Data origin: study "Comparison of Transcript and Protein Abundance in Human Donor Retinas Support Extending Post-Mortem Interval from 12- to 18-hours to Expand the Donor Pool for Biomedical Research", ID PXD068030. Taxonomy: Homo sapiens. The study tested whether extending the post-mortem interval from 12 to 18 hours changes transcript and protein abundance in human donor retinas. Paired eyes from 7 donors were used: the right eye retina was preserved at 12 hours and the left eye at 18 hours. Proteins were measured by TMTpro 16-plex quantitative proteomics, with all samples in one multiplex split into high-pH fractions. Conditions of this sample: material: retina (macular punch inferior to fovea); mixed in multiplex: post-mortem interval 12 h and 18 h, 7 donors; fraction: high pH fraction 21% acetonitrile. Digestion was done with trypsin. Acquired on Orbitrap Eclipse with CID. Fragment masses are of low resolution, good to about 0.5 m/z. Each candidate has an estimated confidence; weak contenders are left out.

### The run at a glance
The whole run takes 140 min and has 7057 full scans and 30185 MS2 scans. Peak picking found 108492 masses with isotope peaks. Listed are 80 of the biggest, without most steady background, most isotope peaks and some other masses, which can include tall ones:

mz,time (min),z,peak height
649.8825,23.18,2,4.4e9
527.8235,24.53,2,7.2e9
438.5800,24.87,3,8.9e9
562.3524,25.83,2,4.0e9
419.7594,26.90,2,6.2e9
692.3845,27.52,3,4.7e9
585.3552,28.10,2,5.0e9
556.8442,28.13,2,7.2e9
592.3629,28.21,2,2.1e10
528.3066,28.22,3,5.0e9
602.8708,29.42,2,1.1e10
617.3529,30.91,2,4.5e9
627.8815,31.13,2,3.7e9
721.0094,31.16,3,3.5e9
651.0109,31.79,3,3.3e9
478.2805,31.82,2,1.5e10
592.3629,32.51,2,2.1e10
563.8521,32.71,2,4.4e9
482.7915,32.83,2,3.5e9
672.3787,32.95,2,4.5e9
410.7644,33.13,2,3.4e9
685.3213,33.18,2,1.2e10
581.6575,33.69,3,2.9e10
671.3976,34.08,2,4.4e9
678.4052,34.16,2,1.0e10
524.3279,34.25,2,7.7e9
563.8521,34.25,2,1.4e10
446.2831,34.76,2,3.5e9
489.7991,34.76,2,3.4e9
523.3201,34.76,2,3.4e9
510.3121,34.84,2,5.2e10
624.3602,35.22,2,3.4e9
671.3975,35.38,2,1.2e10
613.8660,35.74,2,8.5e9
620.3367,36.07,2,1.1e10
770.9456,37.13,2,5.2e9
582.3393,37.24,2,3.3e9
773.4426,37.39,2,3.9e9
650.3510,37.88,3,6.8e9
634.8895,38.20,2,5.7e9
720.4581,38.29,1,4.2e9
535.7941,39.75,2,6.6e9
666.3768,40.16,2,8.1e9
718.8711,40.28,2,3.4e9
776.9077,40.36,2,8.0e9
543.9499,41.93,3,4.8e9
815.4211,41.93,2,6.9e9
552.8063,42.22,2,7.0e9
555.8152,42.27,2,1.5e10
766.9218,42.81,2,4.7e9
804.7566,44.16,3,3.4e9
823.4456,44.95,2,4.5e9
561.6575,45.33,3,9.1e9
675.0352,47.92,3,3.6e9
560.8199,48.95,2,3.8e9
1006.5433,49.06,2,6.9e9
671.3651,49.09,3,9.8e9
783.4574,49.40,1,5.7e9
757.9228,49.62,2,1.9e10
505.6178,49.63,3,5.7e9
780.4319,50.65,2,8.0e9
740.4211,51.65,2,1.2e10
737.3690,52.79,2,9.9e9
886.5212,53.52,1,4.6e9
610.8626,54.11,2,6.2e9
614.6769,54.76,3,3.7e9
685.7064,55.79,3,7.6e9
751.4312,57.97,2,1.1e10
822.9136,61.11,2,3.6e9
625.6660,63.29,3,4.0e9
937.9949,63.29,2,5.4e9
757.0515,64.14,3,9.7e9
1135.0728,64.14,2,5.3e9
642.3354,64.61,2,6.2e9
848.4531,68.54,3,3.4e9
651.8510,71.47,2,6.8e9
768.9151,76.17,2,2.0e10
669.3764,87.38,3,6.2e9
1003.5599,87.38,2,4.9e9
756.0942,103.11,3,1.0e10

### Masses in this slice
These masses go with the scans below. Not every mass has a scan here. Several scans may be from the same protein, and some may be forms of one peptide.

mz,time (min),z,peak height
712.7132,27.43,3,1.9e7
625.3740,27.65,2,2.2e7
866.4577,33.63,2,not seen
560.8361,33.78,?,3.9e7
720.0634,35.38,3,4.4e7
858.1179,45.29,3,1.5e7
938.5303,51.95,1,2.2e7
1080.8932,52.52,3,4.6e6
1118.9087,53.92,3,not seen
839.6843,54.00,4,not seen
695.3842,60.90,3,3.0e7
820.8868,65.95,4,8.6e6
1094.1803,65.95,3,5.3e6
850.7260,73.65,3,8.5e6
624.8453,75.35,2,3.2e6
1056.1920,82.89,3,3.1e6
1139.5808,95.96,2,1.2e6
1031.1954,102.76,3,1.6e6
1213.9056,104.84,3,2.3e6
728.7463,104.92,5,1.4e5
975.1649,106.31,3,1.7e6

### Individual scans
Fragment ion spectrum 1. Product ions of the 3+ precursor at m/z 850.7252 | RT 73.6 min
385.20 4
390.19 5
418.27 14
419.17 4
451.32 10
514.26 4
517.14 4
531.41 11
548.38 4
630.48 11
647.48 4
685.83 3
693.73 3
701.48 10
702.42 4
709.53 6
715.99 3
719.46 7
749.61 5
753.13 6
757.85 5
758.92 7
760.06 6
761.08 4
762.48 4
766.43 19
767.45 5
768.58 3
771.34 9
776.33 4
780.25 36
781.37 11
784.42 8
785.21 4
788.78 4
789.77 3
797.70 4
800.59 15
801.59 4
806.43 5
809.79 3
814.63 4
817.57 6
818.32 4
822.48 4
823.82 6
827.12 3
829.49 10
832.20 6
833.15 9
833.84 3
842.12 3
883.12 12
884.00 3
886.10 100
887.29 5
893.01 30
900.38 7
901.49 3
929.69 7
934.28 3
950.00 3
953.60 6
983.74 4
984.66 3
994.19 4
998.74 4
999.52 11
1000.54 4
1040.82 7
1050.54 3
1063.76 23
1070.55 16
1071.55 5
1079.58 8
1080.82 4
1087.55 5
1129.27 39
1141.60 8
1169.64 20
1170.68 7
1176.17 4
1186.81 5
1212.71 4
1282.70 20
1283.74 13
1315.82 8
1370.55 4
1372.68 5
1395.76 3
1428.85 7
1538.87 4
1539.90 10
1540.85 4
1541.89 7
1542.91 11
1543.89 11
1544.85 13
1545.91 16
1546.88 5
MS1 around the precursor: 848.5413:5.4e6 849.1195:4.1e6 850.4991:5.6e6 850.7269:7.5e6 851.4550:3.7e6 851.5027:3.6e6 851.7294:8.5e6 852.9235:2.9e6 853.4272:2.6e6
Labelled peaks:
y11++	685.83
b4	766.43
b4 isotope	767.45
y6	780.25
y6 isotope	781.37
b12++	829.49
b13++	886.10
y15++	893.01
b16++	1063.76
b17++	1129.27
y11	1370.55
Putative peptide: (tmtpro)-QM(ox)SVPGIFNPHEIPEEMC(cam)D - 0.95

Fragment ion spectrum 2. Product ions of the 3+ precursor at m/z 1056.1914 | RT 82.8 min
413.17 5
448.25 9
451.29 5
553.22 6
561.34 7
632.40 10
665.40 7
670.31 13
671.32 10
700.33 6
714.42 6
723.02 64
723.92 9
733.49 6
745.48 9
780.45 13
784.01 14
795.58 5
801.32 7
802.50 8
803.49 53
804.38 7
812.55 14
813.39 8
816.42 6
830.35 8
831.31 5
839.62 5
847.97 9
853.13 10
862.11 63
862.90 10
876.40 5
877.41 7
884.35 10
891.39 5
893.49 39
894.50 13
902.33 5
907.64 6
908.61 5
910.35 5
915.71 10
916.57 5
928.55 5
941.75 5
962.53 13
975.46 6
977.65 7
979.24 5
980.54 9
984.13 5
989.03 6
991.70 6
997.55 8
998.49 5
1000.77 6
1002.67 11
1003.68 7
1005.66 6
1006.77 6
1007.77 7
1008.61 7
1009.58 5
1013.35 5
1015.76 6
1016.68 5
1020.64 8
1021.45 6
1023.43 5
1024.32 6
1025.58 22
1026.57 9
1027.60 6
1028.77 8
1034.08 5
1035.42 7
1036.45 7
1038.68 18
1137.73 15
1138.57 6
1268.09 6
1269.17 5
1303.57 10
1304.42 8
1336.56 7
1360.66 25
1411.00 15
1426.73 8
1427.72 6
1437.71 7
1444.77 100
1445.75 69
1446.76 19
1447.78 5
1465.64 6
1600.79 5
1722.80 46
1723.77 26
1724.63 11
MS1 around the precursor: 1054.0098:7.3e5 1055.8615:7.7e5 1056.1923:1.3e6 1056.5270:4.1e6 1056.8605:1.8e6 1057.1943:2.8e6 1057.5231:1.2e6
Labelled peaks:
y4	448.25
y5	561.34
y6	632.40
b4	665.40
y14++	723.02
y7	745.48
b5	780.45
b12++	784.01
b13++	812.55
b14-H2O++	853.13
b14++	862.11
b6	893.49
b6 isotope	894.50
y9	915.71
y9 isotope	916.57
y19++	980.54
y10	1002.67
y10 isotope	1003.68
a7	1025.58
y22++	1137.73
b22++	1268.09
b23++	1303.57
b10	1336.56
b25++	1411.00
y14-H2O	1426.73
y14	1444.77
y14 isotope	1445.75
b11	1465.64
y16	1600.79
b14	1722.80
b14 isotope	1723.77
Putative peptide: (tmtpro)-GTMADIC(cam)PGEETGVPSEESGLLALTATR - 0.99

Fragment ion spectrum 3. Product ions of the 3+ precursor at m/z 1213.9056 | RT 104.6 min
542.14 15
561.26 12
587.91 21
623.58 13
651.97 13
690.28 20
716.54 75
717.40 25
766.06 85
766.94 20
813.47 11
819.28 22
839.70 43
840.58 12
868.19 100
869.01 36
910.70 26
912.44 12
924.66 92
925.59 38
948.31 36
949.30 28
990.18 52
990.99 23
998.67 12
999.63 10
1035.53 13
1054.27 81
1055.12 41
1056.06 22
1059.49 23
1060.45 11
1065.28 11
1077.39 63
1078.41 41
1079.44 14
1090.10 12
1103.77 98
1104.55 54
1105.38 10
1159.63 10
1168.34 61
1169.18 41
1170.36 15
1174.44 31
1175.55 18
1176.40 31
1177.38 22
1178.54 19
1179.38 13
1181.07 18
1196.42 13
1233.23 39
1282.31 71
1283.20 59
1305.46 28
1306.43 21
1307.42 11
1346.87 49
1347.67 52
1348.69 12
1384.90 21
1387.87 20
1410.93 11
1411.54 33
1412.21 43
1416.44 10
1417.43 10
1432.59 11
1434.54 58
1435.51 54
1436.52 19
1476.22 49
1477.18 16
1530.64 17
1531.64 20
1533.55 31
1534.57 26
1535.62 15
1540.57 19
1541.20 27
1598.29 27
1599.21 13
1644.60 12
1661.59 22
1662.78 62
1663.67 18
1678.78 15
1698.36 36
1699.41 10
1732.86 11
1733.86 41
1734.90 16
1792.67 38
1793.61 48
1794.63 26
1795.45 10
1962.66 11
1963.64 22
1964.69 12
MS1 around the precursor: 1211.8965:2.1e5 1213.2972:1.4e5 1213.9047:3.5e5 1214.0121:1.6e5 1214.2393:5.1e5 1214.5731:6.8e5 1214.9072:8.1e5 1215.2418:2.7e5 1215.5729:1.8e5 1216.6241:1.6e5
Labelled peaks:
y5	561.26
b7++	587.91
b8++	623.58
b9++	651.97
y6	690.28
b10++	716.54
b11++	766.06
b4	813.47
y7	819.28
b12++	839.70
b13++	868.19
b5	912.44
b14++	924.66
y8	948.31
b15++	990.18
b16++	1054.27
b6	1059.49
b6 isotope	1060.45
y9	1077.39
y9 isotope	1078.41
b17++	1103.77
b18++	1168.34
b7	1174.44
b7 isotope	1175.55
y10	1176.40
y10 isotope	1177.38
b20++	1282.31
y11	1305.46
y11 isotope	1306.43
b21++	1346.87
b22++	1411.54
y12	1434.54
y12 isotope	1435.51
b11	1530.64
y13	1533.55
y13 isotope	1534.57
b24++	1540.57
y14	1661.59
y15	1792.67
y15 isotope	1793.61
Putative peptide: (tmtpro)-LEHEVFDAGEVFGIMQVEEVEEEEDEAAR - 0.99

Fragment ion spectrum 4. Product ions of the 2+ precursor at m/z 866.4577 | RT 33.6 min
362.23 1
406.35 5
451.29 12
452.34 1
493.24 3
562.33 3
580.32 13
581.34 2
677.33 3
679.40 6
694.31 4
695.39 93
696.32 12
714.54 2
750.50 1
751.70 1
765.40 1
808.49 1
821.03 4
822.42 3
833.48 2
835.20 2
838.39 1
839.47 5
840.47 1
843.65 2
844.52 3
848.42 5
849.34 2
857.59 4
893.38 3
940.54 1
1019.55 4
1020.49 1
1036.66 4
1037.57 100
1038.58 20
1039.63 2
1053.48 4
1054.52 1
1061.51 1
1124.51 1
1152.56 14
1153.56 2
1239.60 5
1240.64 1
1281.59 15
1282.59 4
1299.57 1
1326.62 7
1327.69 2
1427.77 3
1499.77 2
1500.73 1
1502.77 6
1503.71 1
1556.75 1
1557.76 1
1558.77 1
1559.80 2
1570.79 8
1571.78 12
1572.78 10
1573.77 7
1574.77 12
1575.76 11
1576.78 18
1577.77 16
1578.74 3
Labelled peaks:
b1	406.35
y1	451.29
y1 isotope	452.34
b2	493.24
y2 or b3	580.32
b4-H2O	677.33
y3	679.40
b4	695.39
b4 isotope	696.32
y4-NH3	822.42
y4	839.47
y4 isotope	840.47
prec-H2O++	857.59
b6	893.38
y6-H2O	1019.55
y6	1037.57
y6 isotope	1038.58
b7	1053.48
b7 isotope	1054.52
y7 or b8	1152.56
y8	1239.60
y8 isotope	1240.64
b9	1281.59
b9 isotope	1282.59
y9	1326.62
y9 isotope	1327.69
Putative peptide: (tmtpro)-TSSDPTC(cam)VEK(tmtpro) - 0.99

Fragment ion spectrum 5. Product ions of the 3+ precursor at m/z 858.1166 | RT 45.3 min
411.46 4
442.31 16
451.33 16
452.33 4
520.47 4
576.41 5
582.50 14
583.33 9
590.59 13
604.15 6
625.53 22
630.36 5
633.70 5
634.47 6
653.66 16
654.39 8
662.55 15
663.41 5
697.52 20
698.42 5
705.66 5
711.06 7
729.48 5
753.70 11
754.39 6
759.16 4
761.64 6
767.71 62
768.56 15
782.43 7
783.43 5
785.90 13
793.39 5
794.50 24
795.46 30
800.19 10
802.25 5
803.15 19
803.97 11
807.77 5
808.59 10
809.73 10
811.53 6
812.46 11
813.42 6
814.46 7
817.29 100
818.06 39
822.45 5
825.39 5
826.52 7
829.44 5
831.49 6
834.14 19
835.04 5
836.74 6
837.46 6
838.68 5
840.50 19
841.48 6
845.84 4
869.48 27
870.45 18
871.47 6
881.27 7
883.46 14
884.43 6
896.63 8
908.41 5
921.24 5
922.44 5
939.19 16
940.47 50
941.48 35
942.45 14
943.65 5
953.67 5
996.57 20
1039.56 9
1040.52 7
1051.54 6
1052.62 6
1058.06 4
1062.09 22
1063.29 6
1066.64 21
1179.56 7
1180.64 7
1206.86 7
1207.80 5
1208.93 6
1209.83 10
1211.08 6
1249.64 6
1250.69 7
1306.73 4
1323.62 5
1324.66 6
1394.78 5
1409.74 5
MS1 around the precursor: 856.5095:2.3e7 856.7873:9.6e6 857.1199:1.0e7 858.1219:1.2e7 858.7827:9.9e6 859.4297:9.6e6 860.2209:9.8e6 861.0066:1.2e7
Labelled peaks:
b1	442.31
y1	451.33
y1 isotope	452.33
y2	582.50
b8++	590.59
y9++	625.53
b10++	662.55
y3 or y11++	697.52
b12++	767.71
b4	782.43
y4-H2O	794.50
y4-NH3	795.46
y4	812.46
y4 isotope	813.42
b13++	817.29
y5	869.48
y5 isotope	870.45
b5	883.46
b5 isotope	884.43
y6	940.47
y6 isotope	941.48
y16++	953.67
y7	1039.56
y7 isotope	1040.52
b7	1051.54
b8	1179.56
b8 isotope	1180.64
y10	1306.73
b10	1323.62
Putative peptide: (tmtpro)-HPQDTPAQSGPLVAGDDMK(tmtpro) - 0.99

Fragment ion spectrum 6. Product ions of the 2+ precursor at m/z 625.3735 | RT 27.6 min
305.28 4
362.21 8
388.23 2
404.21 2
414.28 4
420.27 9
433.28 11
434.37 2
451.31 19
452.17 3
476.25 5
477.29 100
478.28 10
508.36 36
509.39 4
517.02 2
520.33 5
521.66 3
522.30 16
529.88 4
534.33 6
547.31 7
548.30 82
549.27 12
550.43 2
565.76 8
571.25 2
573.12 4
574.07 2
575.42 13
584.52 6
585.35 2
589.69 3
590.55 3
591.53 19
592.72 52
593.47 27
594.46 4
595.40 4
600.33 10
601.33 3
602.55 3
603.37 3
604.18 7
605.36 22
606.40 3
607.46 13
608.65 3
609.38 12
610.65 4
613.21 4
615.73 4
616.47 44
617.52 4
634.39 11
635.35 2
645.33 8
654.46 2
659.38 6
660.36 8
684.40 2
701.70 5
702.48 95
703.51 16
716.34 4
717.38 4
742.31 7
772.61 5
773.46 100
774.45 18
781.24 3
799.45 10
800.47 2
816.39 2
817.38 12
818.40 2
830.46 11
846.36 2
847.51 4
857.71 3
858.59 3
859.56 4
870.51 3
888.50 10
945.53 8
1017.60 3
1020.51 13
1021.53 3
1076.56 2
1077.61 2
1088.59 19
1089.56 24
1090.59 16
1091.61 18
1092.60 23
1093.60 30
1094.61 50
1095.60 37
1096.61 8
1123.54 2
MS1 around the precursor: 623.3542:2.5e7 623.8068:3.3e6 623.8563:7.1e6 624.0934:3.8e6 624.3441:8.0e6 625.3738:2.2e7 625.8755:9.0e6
Labelled peaks:
b1	362.21
y1-H2O	433.28
y1	451.31
y1 isotope	452.17
a3	520.33
b3 or y2	548.30
y3	605.36
y3 isotope	606.40
prec-H2O++	616.47
b4	645.33
y4	702.48
y4 isotope	703.51
b6	799.45
b6 isotope	800.47
y6-H2O	870.51
y6	888.50
Putative peptide: (tmtpro)-GGQ(deam)PGPK(tmtpro) - 0.30; something else - 0.70

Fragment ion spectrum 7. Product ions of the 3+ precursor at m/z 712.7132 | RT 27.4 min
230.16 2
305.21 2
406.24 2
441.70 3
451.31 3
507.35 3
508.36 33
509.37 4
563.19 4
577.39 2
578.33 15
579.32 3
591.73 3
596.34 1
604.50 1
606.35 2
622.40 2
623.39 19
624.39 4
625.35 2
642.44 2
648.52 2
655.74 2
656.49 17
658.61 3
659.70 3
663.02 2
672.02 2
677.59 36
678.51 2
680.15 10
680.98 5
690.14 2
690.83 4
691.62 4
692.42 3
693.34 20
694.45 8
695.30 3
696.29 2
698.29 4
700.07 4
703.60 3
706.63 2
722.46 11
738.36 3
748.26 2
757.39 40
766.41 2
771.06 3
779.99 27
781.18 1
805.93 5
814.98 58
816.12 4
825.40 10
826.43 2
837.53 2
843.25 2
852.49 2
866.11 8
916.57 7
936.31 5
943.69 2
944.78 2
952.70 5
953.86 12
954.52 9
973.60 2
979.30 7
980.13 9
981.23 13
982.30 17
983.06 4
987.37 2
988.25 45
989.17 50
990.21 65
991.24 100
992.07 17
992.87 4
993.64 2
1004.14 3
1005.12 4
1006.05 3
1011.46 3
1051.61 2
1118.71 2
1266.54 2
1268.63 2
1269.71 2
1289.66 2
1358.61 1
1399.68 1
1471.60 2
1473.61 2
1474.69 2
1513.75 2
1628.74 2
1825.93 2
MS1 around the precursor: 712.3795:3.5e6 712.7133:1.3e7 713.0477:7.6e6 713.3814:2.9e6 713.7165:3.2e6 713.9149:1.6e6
Labelled peaks:
b1	406.24
y1	451.31
y2	508.36
y2 isotope	509.37
b3	578.33
b3 isotope	579.32
y3	623.39
y3 isotope	624.39
b7++	656.49
b4	693.34
b4 isotope	694.45
b8++	700.07
y8++	722.46
y4	738.36
b9++	757.39
y9-H2O++	771.06
y9++	779.99
b10-H2O++	805.93
b10++	814.98
y5	825.40
y5 isotope	826.43
y11++	866.11
y6	954.52
y7	1011.46
b9	1513.75
b10	1628.74
Putative peptide: (tmtpro)-TGDDK(tmtpro)GESN(deam)DGK(tmtpro) - 0.99

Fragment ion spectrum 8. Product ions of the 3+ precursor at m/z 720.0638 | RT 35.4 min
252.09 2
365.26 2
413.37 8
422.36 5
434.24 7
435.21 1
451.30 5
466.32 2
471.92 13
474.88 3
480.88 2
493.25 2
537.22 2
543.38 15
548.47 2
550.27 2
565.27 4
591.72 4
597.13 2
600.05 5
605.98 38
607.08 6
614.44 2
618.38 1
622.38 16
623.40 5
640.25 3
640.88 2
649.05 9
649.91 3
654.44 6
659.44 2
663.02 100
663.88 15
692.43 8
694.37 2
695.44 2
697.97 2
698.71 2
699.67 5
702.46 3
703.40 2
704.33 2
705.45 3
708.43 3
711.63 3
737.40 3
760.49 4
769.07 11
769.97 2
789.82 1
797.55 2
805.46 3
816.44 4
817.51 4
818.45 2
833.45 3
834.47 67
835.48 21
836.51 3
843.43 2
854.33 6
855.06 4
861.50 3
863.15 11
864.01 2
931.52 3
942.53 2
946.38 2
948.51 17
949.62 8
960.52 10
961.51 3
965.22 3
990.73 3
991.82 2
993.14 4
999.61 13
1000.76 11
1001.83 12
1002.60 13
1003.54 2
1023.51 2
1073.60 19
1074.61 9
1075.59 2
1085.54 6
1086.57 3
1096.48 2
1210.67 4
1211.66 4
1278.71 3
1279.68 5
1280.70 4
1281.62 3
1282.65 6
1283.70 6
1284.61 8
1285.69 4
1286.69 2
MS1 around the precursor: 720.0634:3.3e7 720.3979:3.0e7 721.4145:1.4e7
Labelled peaks:
y1	451.30
y7++	543.38
y2	565.27
b8++	605.98
y3	622.38
y3 isotope	623.40
b9++	663.02
y4	737.40
b4	760.49
b11++	769.07
b12++	797.55
y5-H2O	816.44
y5	834.47
y5 isotope	835.48
b5-H2O	843.43
b5	861.50
y13++	863.15
y6-NH3	931.52
b6-H2O	942.53
y6	948.51
y6 isotope	949.62
b6	960.52
b6 isotope	961.51
b7	1073.60
b7 isotope	1074.61
y7	1085.54
y7 isotope	1086.57
b8	1210.67
b8 isotope	1211.66
Putative peptide: (tmtpro)-EPQTTVIHNPDGNK(tmtpro) - 0.99

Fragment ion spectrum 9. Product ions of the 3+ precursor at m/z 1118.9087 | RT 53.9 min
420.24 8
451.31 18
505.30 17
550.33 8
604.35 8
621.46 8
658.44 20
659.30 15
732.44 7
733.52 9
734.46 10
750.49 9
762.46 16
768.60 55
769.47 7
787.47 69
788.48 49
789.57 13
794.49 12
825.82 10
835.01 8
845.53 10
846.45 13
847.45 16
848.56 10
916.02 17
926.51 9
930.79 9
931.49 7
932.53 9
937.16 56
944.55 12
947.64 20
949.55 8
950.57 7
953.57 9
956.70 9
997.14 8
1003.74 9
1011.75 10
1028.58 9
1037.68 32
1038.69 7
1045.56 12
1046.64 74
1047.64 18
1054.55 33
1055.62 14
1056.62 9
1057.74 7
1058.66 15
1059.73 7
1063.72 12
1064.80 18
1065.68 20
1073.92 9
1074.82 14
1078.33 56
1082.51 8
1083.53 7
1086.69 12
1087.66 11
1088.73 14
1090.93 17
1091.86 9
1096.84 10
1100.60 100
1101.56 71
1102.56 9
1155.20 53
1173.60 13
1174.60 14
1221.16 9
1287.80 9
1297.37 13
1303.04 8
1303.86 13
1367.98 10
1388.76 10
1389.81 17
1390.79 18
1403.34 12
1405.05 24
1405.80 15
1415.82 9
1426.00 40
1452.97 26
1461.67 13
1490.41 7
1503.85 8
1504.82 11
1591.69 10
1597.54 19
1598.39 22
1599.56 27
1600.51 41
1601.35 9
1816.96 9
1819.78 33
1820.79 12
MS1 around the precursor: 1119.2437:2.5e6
Labelled peaks:
y1	451.31
b2	505.30
y2	550.33
y3-NH3	604.35
y3	621.46
y4-H2O	732.44
y4-NH3	733.52
y4	750.49
b4	762.46
y9++	768.60
y6-H2O	931.49
y6-NH3	932.53
y13++	947.64
y6	949.55
b6	1045.56
y7	1046.64
y7 isotope	1047.64
b16++	1155.20
b7	1174.60
y19++	1297.37
b19++	1303.04
b20++	1367.98
b21++	1403.34
y21++	1426.00
b22++	1452.97
b10	1461.67
y22++	1490.41
b14	1819.78
b14 isotope	1820.79
Putative peptide: (tmtpro)-AEPC(cam)PWEASEGGEDGK(tmtpro)PAQEAVK(tmtpro) - 0.99

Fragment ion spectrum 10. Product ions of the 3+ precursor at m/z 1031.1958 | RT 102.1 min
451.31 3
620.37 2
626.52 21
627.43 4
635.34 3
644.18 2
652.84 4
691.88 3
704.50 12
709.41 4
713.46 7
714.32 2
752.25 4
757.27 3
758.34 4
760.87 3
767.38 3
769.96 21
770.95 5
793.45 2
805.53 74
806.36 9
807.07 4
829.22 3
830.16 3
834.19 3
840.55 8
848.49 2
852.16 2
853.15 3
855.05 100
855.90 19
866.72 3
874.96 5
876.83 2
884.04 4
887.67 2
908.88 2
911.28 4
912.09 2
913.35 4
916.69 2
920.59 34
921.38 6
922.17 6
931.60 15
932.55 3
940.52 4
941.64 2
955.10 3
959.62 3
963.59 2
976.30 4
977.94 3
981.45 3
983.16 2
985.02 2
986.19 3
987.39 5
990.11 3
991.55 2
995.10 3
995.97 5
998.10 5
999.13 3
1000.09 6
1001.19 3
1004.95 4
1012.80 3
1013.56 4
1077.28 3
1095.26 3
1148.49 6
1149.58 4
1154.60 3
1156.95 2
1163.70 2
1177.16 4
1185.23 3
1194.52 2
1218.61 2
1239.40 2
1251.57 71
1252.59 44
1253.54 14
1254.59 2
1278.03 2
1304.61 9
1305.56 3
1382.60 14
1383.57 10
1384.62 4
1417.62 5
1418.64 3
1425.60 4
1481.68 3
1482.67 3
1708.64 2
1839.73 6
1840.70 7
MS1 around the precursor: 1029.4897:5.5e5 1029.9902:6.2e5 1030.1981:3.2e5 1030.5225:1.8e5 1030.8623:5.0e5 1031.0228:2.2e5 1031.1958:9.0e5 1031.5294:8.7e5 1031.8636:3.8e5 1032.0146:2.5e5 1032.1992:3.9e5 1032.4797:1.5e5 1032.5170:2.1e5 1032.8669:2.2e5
Labelled peaks:
y12++	626.52
y13++	691.88
b10-H2O++	704.50
y7	758.34
b11++	769.96
b12++	805.53
y8	829.22
b5	848.49
b13++	855.05
b14++	920.59
y11	1154.60
b8	1239.40
y12	1251.57
y12 isotope	1252.59
y13	1382.60
y13 isotope	1383.57
b10	1425.60
y14	1481.68
y14 isotope	1482.67
b13	1708.64
b14	1839.73
b14 isotope	1840.70
Putative peptide: (tmtpro)-SVLEDM(ox)EDSVLAVMPPDIAAEAQALR via the M+1 peak - 0.90

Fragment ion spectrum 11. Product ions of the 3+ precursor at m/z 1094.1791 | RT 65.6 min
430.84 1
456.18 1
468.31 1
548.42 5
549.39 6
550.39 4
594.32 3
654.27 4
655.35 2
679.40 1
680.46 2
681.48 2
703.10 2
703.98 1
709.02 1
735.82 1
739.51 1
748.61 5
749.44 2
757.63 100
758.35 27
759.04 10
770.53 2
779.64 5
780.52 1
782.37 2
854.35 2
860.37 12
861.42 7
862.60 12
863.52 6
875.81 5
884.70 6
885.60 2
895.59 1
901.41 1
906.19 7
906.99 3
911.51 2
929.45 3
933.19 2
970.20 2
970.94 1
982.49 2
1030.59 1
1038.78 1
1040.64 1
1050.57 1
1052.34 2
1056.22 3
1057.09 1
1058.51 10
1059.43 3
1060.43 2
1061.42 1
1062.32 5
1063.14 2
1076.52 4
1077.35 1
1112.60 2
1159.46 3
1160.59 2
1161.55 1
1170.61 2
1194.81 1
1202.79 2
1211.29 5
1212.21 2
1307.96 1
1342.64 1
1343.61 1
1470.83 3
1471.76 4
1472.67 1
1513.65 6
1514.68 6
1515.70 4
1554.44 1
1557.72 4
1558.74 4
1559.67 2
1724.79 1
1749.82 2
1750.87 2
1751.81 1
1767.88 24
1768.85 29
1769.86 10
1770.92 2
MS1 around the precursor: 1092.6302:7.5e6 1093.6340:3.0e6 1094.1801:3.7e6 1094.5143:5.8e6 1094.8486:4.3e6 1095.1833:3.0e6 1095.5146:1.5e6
Labelled peaks:
y13++	757.63
b5	854.35
y7	860.37
y7 isotope	861.42
y15++	862.60
y16++	906.19
y19++	1056.22
y9	1058.51
y9 isotope	1059.43
y10	1159.46
y10 isotope	1160.59
b20++	1211.29
b11	1470.83
b11 isotope	1471.76
y13	1513.65
y13 isotope	1514.68
b12	1557.72
b12 isotope	1558.74
b14-NH3	1750.87
b14-NH3 isotope	1751.81
b14	1767.88
b14 isotope	1768.85
Putative peptide: (tmtpro)-YSLADQTSGDQSPLPPC(cam)TPTPPC(cam)AEMR - 0.99

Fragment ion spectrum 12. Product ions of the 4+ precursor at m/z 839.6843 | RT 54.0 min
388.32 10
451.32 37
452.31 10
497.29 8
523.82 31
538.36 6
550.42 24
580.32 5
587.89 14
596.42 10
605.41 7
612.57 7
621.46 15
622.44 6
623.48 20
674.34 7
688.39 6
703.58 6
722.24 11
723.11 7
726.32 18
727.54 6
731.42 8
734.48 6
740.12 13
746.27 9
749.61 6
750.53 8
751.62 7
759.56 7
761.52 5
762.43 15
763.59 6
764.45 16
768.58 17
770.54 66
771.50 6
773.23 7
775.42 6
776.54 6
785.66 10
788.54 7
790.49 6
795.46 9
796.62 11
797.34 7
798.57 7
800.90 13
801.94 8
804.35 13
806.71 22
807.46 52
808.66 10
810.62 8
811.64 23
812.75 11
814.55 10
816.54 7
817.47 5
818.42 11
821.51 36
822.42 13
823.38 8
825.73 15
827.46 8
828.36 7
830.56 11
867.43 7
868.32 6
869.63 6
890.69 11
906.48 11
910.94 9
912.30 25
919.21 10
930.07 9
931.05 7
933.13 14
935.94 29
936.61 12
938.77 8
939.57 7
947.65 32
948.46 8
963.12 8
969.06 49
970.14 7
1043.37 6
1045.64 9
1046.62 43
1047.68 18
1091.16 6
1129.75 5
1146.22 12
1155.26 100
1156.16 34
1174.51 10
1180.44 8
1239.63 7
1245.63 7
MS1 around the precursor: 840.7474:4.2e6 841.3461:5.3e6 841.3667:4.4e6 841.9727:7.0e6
Labelled peaks:
y1	451.32
y1 isotope	452.31
y2	550.42
y3	621.46
y3 isotope	622.44
y8++	740.12
y4	750.53
b4	762.43
b4 isotope	763.59
y9++	768.58
b12++	788.54
y11++	890.69
y12++	919.21
b15-H2O++	930.07
y13++	947.65
b6	1045.64
y7	1046.62
y7 isotope	1047.68
y16++	1091.16
b16-H2O++	1146.22
b16++	1155.26
b7	1174.51
b8	1245.63
Putative peptide: (tmtpro)-AEPC(cam)PWEASEGGEDGK(tmtpro)PAQEAVK(tmtpro) via the M+1 peak - 0.99

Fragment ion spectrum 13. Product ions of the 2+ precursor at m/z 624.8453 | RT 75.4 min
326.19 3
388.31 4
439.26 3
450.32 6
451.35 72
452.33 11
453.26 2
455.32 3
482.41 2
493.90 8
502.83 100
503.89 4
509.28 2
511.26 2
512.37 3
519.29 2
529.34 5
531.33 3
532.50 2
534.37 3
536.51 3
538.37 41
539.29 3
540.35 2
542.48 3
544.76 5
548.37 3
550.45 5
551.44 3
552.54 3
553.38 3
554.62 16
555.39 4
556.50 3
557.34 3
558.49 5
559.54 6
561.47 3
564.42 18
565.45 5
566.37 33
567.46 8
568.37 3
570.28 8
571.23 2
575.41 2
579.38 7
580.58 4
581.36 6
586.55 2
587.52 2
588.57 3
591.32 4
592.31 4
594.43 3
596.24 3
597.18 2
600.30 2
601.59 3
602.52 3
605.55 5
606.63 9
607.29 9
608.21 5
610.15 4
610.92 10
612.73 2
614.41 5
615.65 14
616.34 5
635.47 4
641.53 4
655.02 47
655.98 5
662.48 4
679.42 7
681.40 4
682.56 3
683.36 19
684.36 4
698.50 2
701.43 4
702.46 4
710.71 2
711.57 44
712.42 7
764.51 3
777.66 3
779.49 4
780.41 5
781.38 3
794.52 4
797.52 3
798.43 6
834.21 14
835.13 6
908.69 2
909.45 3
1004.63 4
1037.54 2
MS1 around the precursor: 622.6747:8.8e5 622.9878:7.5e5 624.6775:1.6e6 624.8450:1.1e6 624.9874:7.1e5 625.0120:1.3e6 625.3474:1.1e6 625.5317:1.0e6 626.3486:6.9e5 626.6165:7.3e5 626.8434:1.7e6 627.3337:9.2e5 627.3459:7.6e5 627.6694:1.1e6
Labelled peaks:
y1	451.35
y1 isotope	452.33
b4	455.32
y6-H2O++	493.90
y6++	502.83
y7++	538.37
y2-H2O	548.37
y2	566.37
y2 isotope	567.46
b5	570.28
b5 isotope	571.23
prec-H2O++	615.65
y3	679.42
b6	683.36
b6 isotope	684.36
b7-H2O	780.41
b7-H2O isotope	781.38
y4	794.52
b7	798.43
y6	1004.63
Putative peptide: (ac)-MAPLDLDK(tmtpro) - 0.99

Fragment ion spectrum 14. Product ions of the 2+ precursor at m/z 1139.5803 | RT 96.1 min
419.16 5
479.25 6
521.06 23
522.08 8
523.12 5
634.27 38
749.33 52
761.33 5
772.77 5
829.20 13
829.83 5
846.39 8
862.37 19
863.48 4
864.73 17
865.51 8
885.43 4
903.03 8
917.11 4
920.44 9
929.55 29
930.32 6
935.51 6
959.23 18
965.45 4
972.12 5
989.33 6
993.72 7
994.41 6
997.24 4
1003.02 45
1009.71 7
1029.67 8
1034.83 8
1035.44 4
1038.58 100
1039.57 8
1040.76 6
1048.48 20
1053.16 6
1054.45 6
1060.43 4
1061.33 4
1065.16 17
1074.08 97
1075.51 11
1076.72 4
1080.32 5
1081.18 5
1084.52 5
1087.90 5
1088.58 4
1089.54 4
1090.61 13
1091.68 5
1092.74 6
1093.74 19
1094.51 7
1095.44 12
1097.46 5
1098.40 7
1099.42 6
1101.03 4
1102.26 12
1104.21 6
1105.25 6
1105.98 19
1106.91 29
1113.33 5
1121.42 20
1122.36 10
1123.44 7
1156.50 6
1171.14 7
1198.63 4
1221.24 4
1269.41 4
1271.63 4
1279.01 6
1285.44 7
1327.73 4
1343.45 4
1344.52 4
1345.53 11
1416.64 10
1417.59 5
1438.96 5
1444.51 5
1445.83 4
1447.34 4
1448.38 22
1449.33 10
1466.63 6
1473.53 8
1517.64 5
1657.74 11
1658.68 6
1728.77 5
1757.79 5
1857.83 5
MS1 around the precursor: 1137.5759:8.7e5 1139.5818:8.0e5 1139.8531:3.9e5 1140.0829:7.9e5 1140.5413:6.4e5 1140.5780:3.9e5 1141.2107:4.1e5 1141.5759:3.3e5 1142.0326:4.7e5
Labelled peaks:
b2	479.25
b5	761.33
b6	862.37
b6 isotope	863.48
a8	1060.43
b8	1088.58
b8 isotope	1089.54
b11	1345.53
y14	1416.64
y14 isotope	1417.59
b12	1473.53
y15	1517.64
b14	1657.74
b14 isotope	1658.68
b15	1728.77
b16	1857.83
Putative peptide: (tmtpro)-SSPGQTPEEGAQALAEFAAL - 0.90

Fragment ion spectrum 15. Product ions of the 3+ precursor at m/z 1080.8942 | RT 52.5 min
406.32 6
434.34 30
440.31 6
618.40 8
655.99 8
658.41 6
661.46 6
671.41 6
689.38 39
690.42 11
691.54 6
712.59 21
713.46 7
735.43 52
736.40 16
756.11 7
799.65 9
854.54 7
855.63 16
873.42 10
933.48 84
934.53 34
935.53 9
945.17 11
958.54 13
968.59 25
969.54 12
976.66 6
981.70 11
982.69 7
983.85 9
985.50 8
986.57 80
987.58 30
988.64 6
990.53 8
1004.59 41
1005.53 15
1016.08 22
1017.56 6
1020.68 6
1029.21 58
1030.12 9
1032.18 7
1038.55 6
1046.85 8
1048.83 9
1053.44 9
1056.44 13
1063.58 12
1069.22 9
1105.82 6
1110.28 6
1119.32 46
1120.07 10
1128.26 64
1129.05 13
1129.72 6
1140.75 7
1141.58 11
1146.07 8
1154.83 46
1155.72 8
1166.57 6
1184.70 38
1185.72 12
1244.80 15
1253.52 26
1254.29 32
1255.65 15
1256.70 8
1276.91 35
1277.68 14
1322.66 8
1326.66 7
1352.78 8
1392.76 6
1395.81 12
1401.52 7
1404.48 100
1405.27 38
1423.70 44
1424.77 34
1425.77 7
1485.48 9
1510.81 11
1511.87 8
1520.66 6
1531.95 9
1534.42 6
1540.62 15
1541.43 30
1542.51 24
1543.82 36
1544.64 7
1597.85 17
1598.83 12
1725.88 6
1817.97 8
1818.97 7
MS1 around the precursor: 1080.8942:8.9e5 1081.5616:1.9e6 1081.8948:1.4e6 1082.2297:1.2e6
Labelled peaks:
a1	406.32
b1	434.34
y4	440.31
b3	618.40
a4	661.46
b4-H2O	671.41
b4	689.38
b4 isotope	690.42
y15++	712.59
y7	735.43
y7 isotope	736.40
y16++	756.11
y17++	799.65
y18-H2O++	854.54
b6	873.42
y9	933.48
y9 isotope	934.53
y19++	945.17
b7-H2O	968.59
b7-H2O isotope	969.54
b7	986.57
y10	1004.59
y10 isotope	1005.53
y21++	1029.21
b20++	1119.32
y23++	1128.26
y11	1141.58
b21-NH3++ or b21-H2O++	1146.07
b21++	1154.83
b9-H2O	1166.57
b9 or y24++	1184.70
b23-H2O++	1244.80
b23++	1253.52
y13	1255.65
y13 isotope	1256.70
y26++	1276.91
y14	1326.66
b11	1352.78
b26++	1401.52
y29++	1404.48
y15	1423.70
y15 isotope	1424.77
b28++	1485.48
y16	1510.81
y16 isotope	1511.87
y17	1597.85
y17 isotope	1598.83
y18	1725.88
b15	1817.97
b15 isotope	1818.97
Putative peptide: (tmtpro)-EPSAPSIPTPAYQSSPAGGHAPTPPTPAPR - 0.99

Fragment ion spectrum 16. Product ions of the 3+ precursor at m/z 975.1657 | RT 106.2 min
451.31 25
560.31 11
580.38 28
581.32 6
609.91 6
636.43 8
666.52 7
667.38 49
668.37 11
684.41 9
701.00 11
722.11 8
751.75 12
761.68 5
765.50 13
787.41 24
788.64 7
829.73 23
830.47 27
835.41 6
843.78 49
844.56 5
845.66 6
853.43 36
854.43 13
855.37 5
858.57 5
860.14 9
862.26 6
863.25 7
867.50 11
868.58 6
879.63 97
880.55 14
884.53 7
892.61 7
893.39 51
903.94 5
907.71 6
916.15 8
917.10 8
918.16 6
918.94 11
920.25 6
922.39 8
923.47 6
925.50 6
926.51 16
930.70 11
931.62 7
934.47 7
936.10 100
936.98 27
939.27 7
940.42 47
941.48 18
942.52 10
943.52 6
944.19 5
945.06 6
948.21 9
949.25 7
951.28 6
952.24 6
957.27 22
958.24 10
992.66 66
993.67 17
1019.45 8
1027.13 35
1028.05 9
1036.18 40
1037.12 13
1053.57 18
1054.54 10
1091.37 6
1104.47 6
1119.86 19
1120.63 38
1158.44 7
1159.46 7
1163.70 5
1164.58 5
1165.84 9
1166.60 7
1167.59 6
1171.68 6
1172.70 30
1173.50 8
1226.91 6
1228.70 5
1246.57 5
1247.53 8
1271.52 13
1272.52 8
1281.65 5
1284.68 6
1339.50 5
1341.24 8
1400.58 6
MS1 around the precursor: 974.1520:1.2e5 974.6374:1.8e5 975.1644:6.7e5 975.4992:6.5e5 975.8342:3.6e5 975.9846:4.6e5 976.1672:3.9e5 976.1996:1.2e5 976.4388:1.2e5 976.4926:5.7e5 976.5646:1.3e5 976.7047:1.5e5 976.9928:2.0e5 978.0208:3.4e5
Labelled peaks:
y1	451.31
y2	580.38
y3	667.38
y3 isotope	668.37
b9++	701.00
b10++	765.50
b11++	829.73
y4-H2O	835.41
y4	853.43
y4 isotope	854.43
b12++	879.63
b13++	936.10
y5	940.42
y5 isotope	941.48
b14++	992.66
b15-H2O++	1027.13
b15++	1036.18
y6	1053.57
y6 isotope	1054.54
b7	1158.44
b7 isotope	1159.46
b17++	1172.70
b8	1271.52
b8 isotope	1272.52
b9	1400.58
Putative peptide: (tmtpro)-EM(ox)YDADLLEEEVIISWSEK(tmtpro) - 0.99

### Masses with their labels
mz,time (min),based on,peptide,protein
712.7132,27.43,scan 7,(tmtpro)-TGDDK(tmtpro)GESN(deam)DGK(tmtpro),PTPN11
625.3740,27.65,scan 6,(tmtpro)-GGQ(deam)PGPK(tmtpro) (only a guess),"RP1L1, if the peptide is right"
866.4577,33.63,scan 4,(tmtpro)-TSSDPTC(cam)VEK(tmtpro),XPO1
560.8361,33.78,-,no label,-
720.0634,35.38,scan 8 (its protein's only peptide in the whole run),(tmtpro)-EPQTTVIHNPDGNK(tmtpro),CAMK2D (or a close relative) (rests on one peptide)
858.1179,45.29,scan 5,(tmtpro)-HPQDTPAQSGPLVAGDDMK(tmtpro),RP1L1
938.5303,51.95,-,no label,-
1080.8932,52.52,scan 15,(tmtpro)-EPSAPSIPTPAYQSSPAGGHAPTPPTPAPR,PDCD6IP
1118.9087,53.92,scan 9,(tmtpro)-AEPC(cam)PWEASEGGEDGK(tmtpro)PAQEAVK(tmtpro),GPR179
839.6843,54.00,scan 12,(tmtpro)-AEPC(cam)PWEASEGGEDGK(tmtpro)PAQEAVK(tmtpro) via the M+1 peak,GPR179
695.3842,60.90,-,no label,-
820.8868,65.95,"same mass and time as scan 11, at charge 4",(tmtpro)-YSLADQTSGDQSPLPPC(cam)TPTPPC(cam)AEMR,PTPN11
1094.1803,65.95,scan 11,(tmtpro)-YSLADQTSGDQSPLPPC(cam)TPTPPC(cam)AEMR,PTPN11
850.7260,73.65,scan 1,(tmtpro)-QM(ox)SVPGIFNPHEIPEEMC(cam)D,XPO1
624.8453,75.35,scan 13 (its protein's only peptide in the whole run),(ac)-MAPLDLDK(tmtpro),PPP6C (rests on one peptide)
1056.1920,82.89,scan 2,(tmtpro)-GTMADIC(cam)PGEETGVPSEESGLLALTATR,GPR179
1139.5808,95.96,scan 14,(tmtpro)-SSPGQTPEEGAQALAEFAAL,TTLL12
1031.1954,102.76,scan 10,(tmtpro)-SVLEDM(ox)EDSVLAVMPPDIAAEAQALR via the M+1 peak,HUWE1
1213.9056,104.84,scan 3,(tmtpro)-LEHEVFDAGEVFGIMQVEEVEEEEDEAAR,TTLL12
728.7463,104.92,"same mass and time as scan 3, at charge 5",(tmtpro)-LEHEVFDAGEVFGIMQVEEVEEEEDEAAR,TTLL12
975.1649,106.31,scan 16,(tmtpro)-EM(ox)YDADLLEEEVIISWSEK(tmtpro),EIF5

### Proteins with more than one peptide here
- Scans 1 and 4: 2 peptides of Exportin-1 (XPO1, O14980). These scans cover residues 113-122 and 1053-1071 of its 1071 residues.
- Scans 2, 9 and 12: 2 peptides of Probable G-protein coupled receptor 179 (GPR179, Q6PRD1). These scans cover residues 1378-1400 and 2236-2263 of its 2367 residues.
- Scans 3 and 14: 2 peptides of Tubulin--tyrosine ligase-like protein 12 (TTLL12, Q14166). These scans cover residues 15-34 and 56-84 of its 644 residues.
- Scans 7 and 11: 2 peptides of Tyrosine-protein phosphatase non-receptor type 11 (PTPN11, Q06124). These scans cover residues 153-164 and 547-573 of its 593 residues.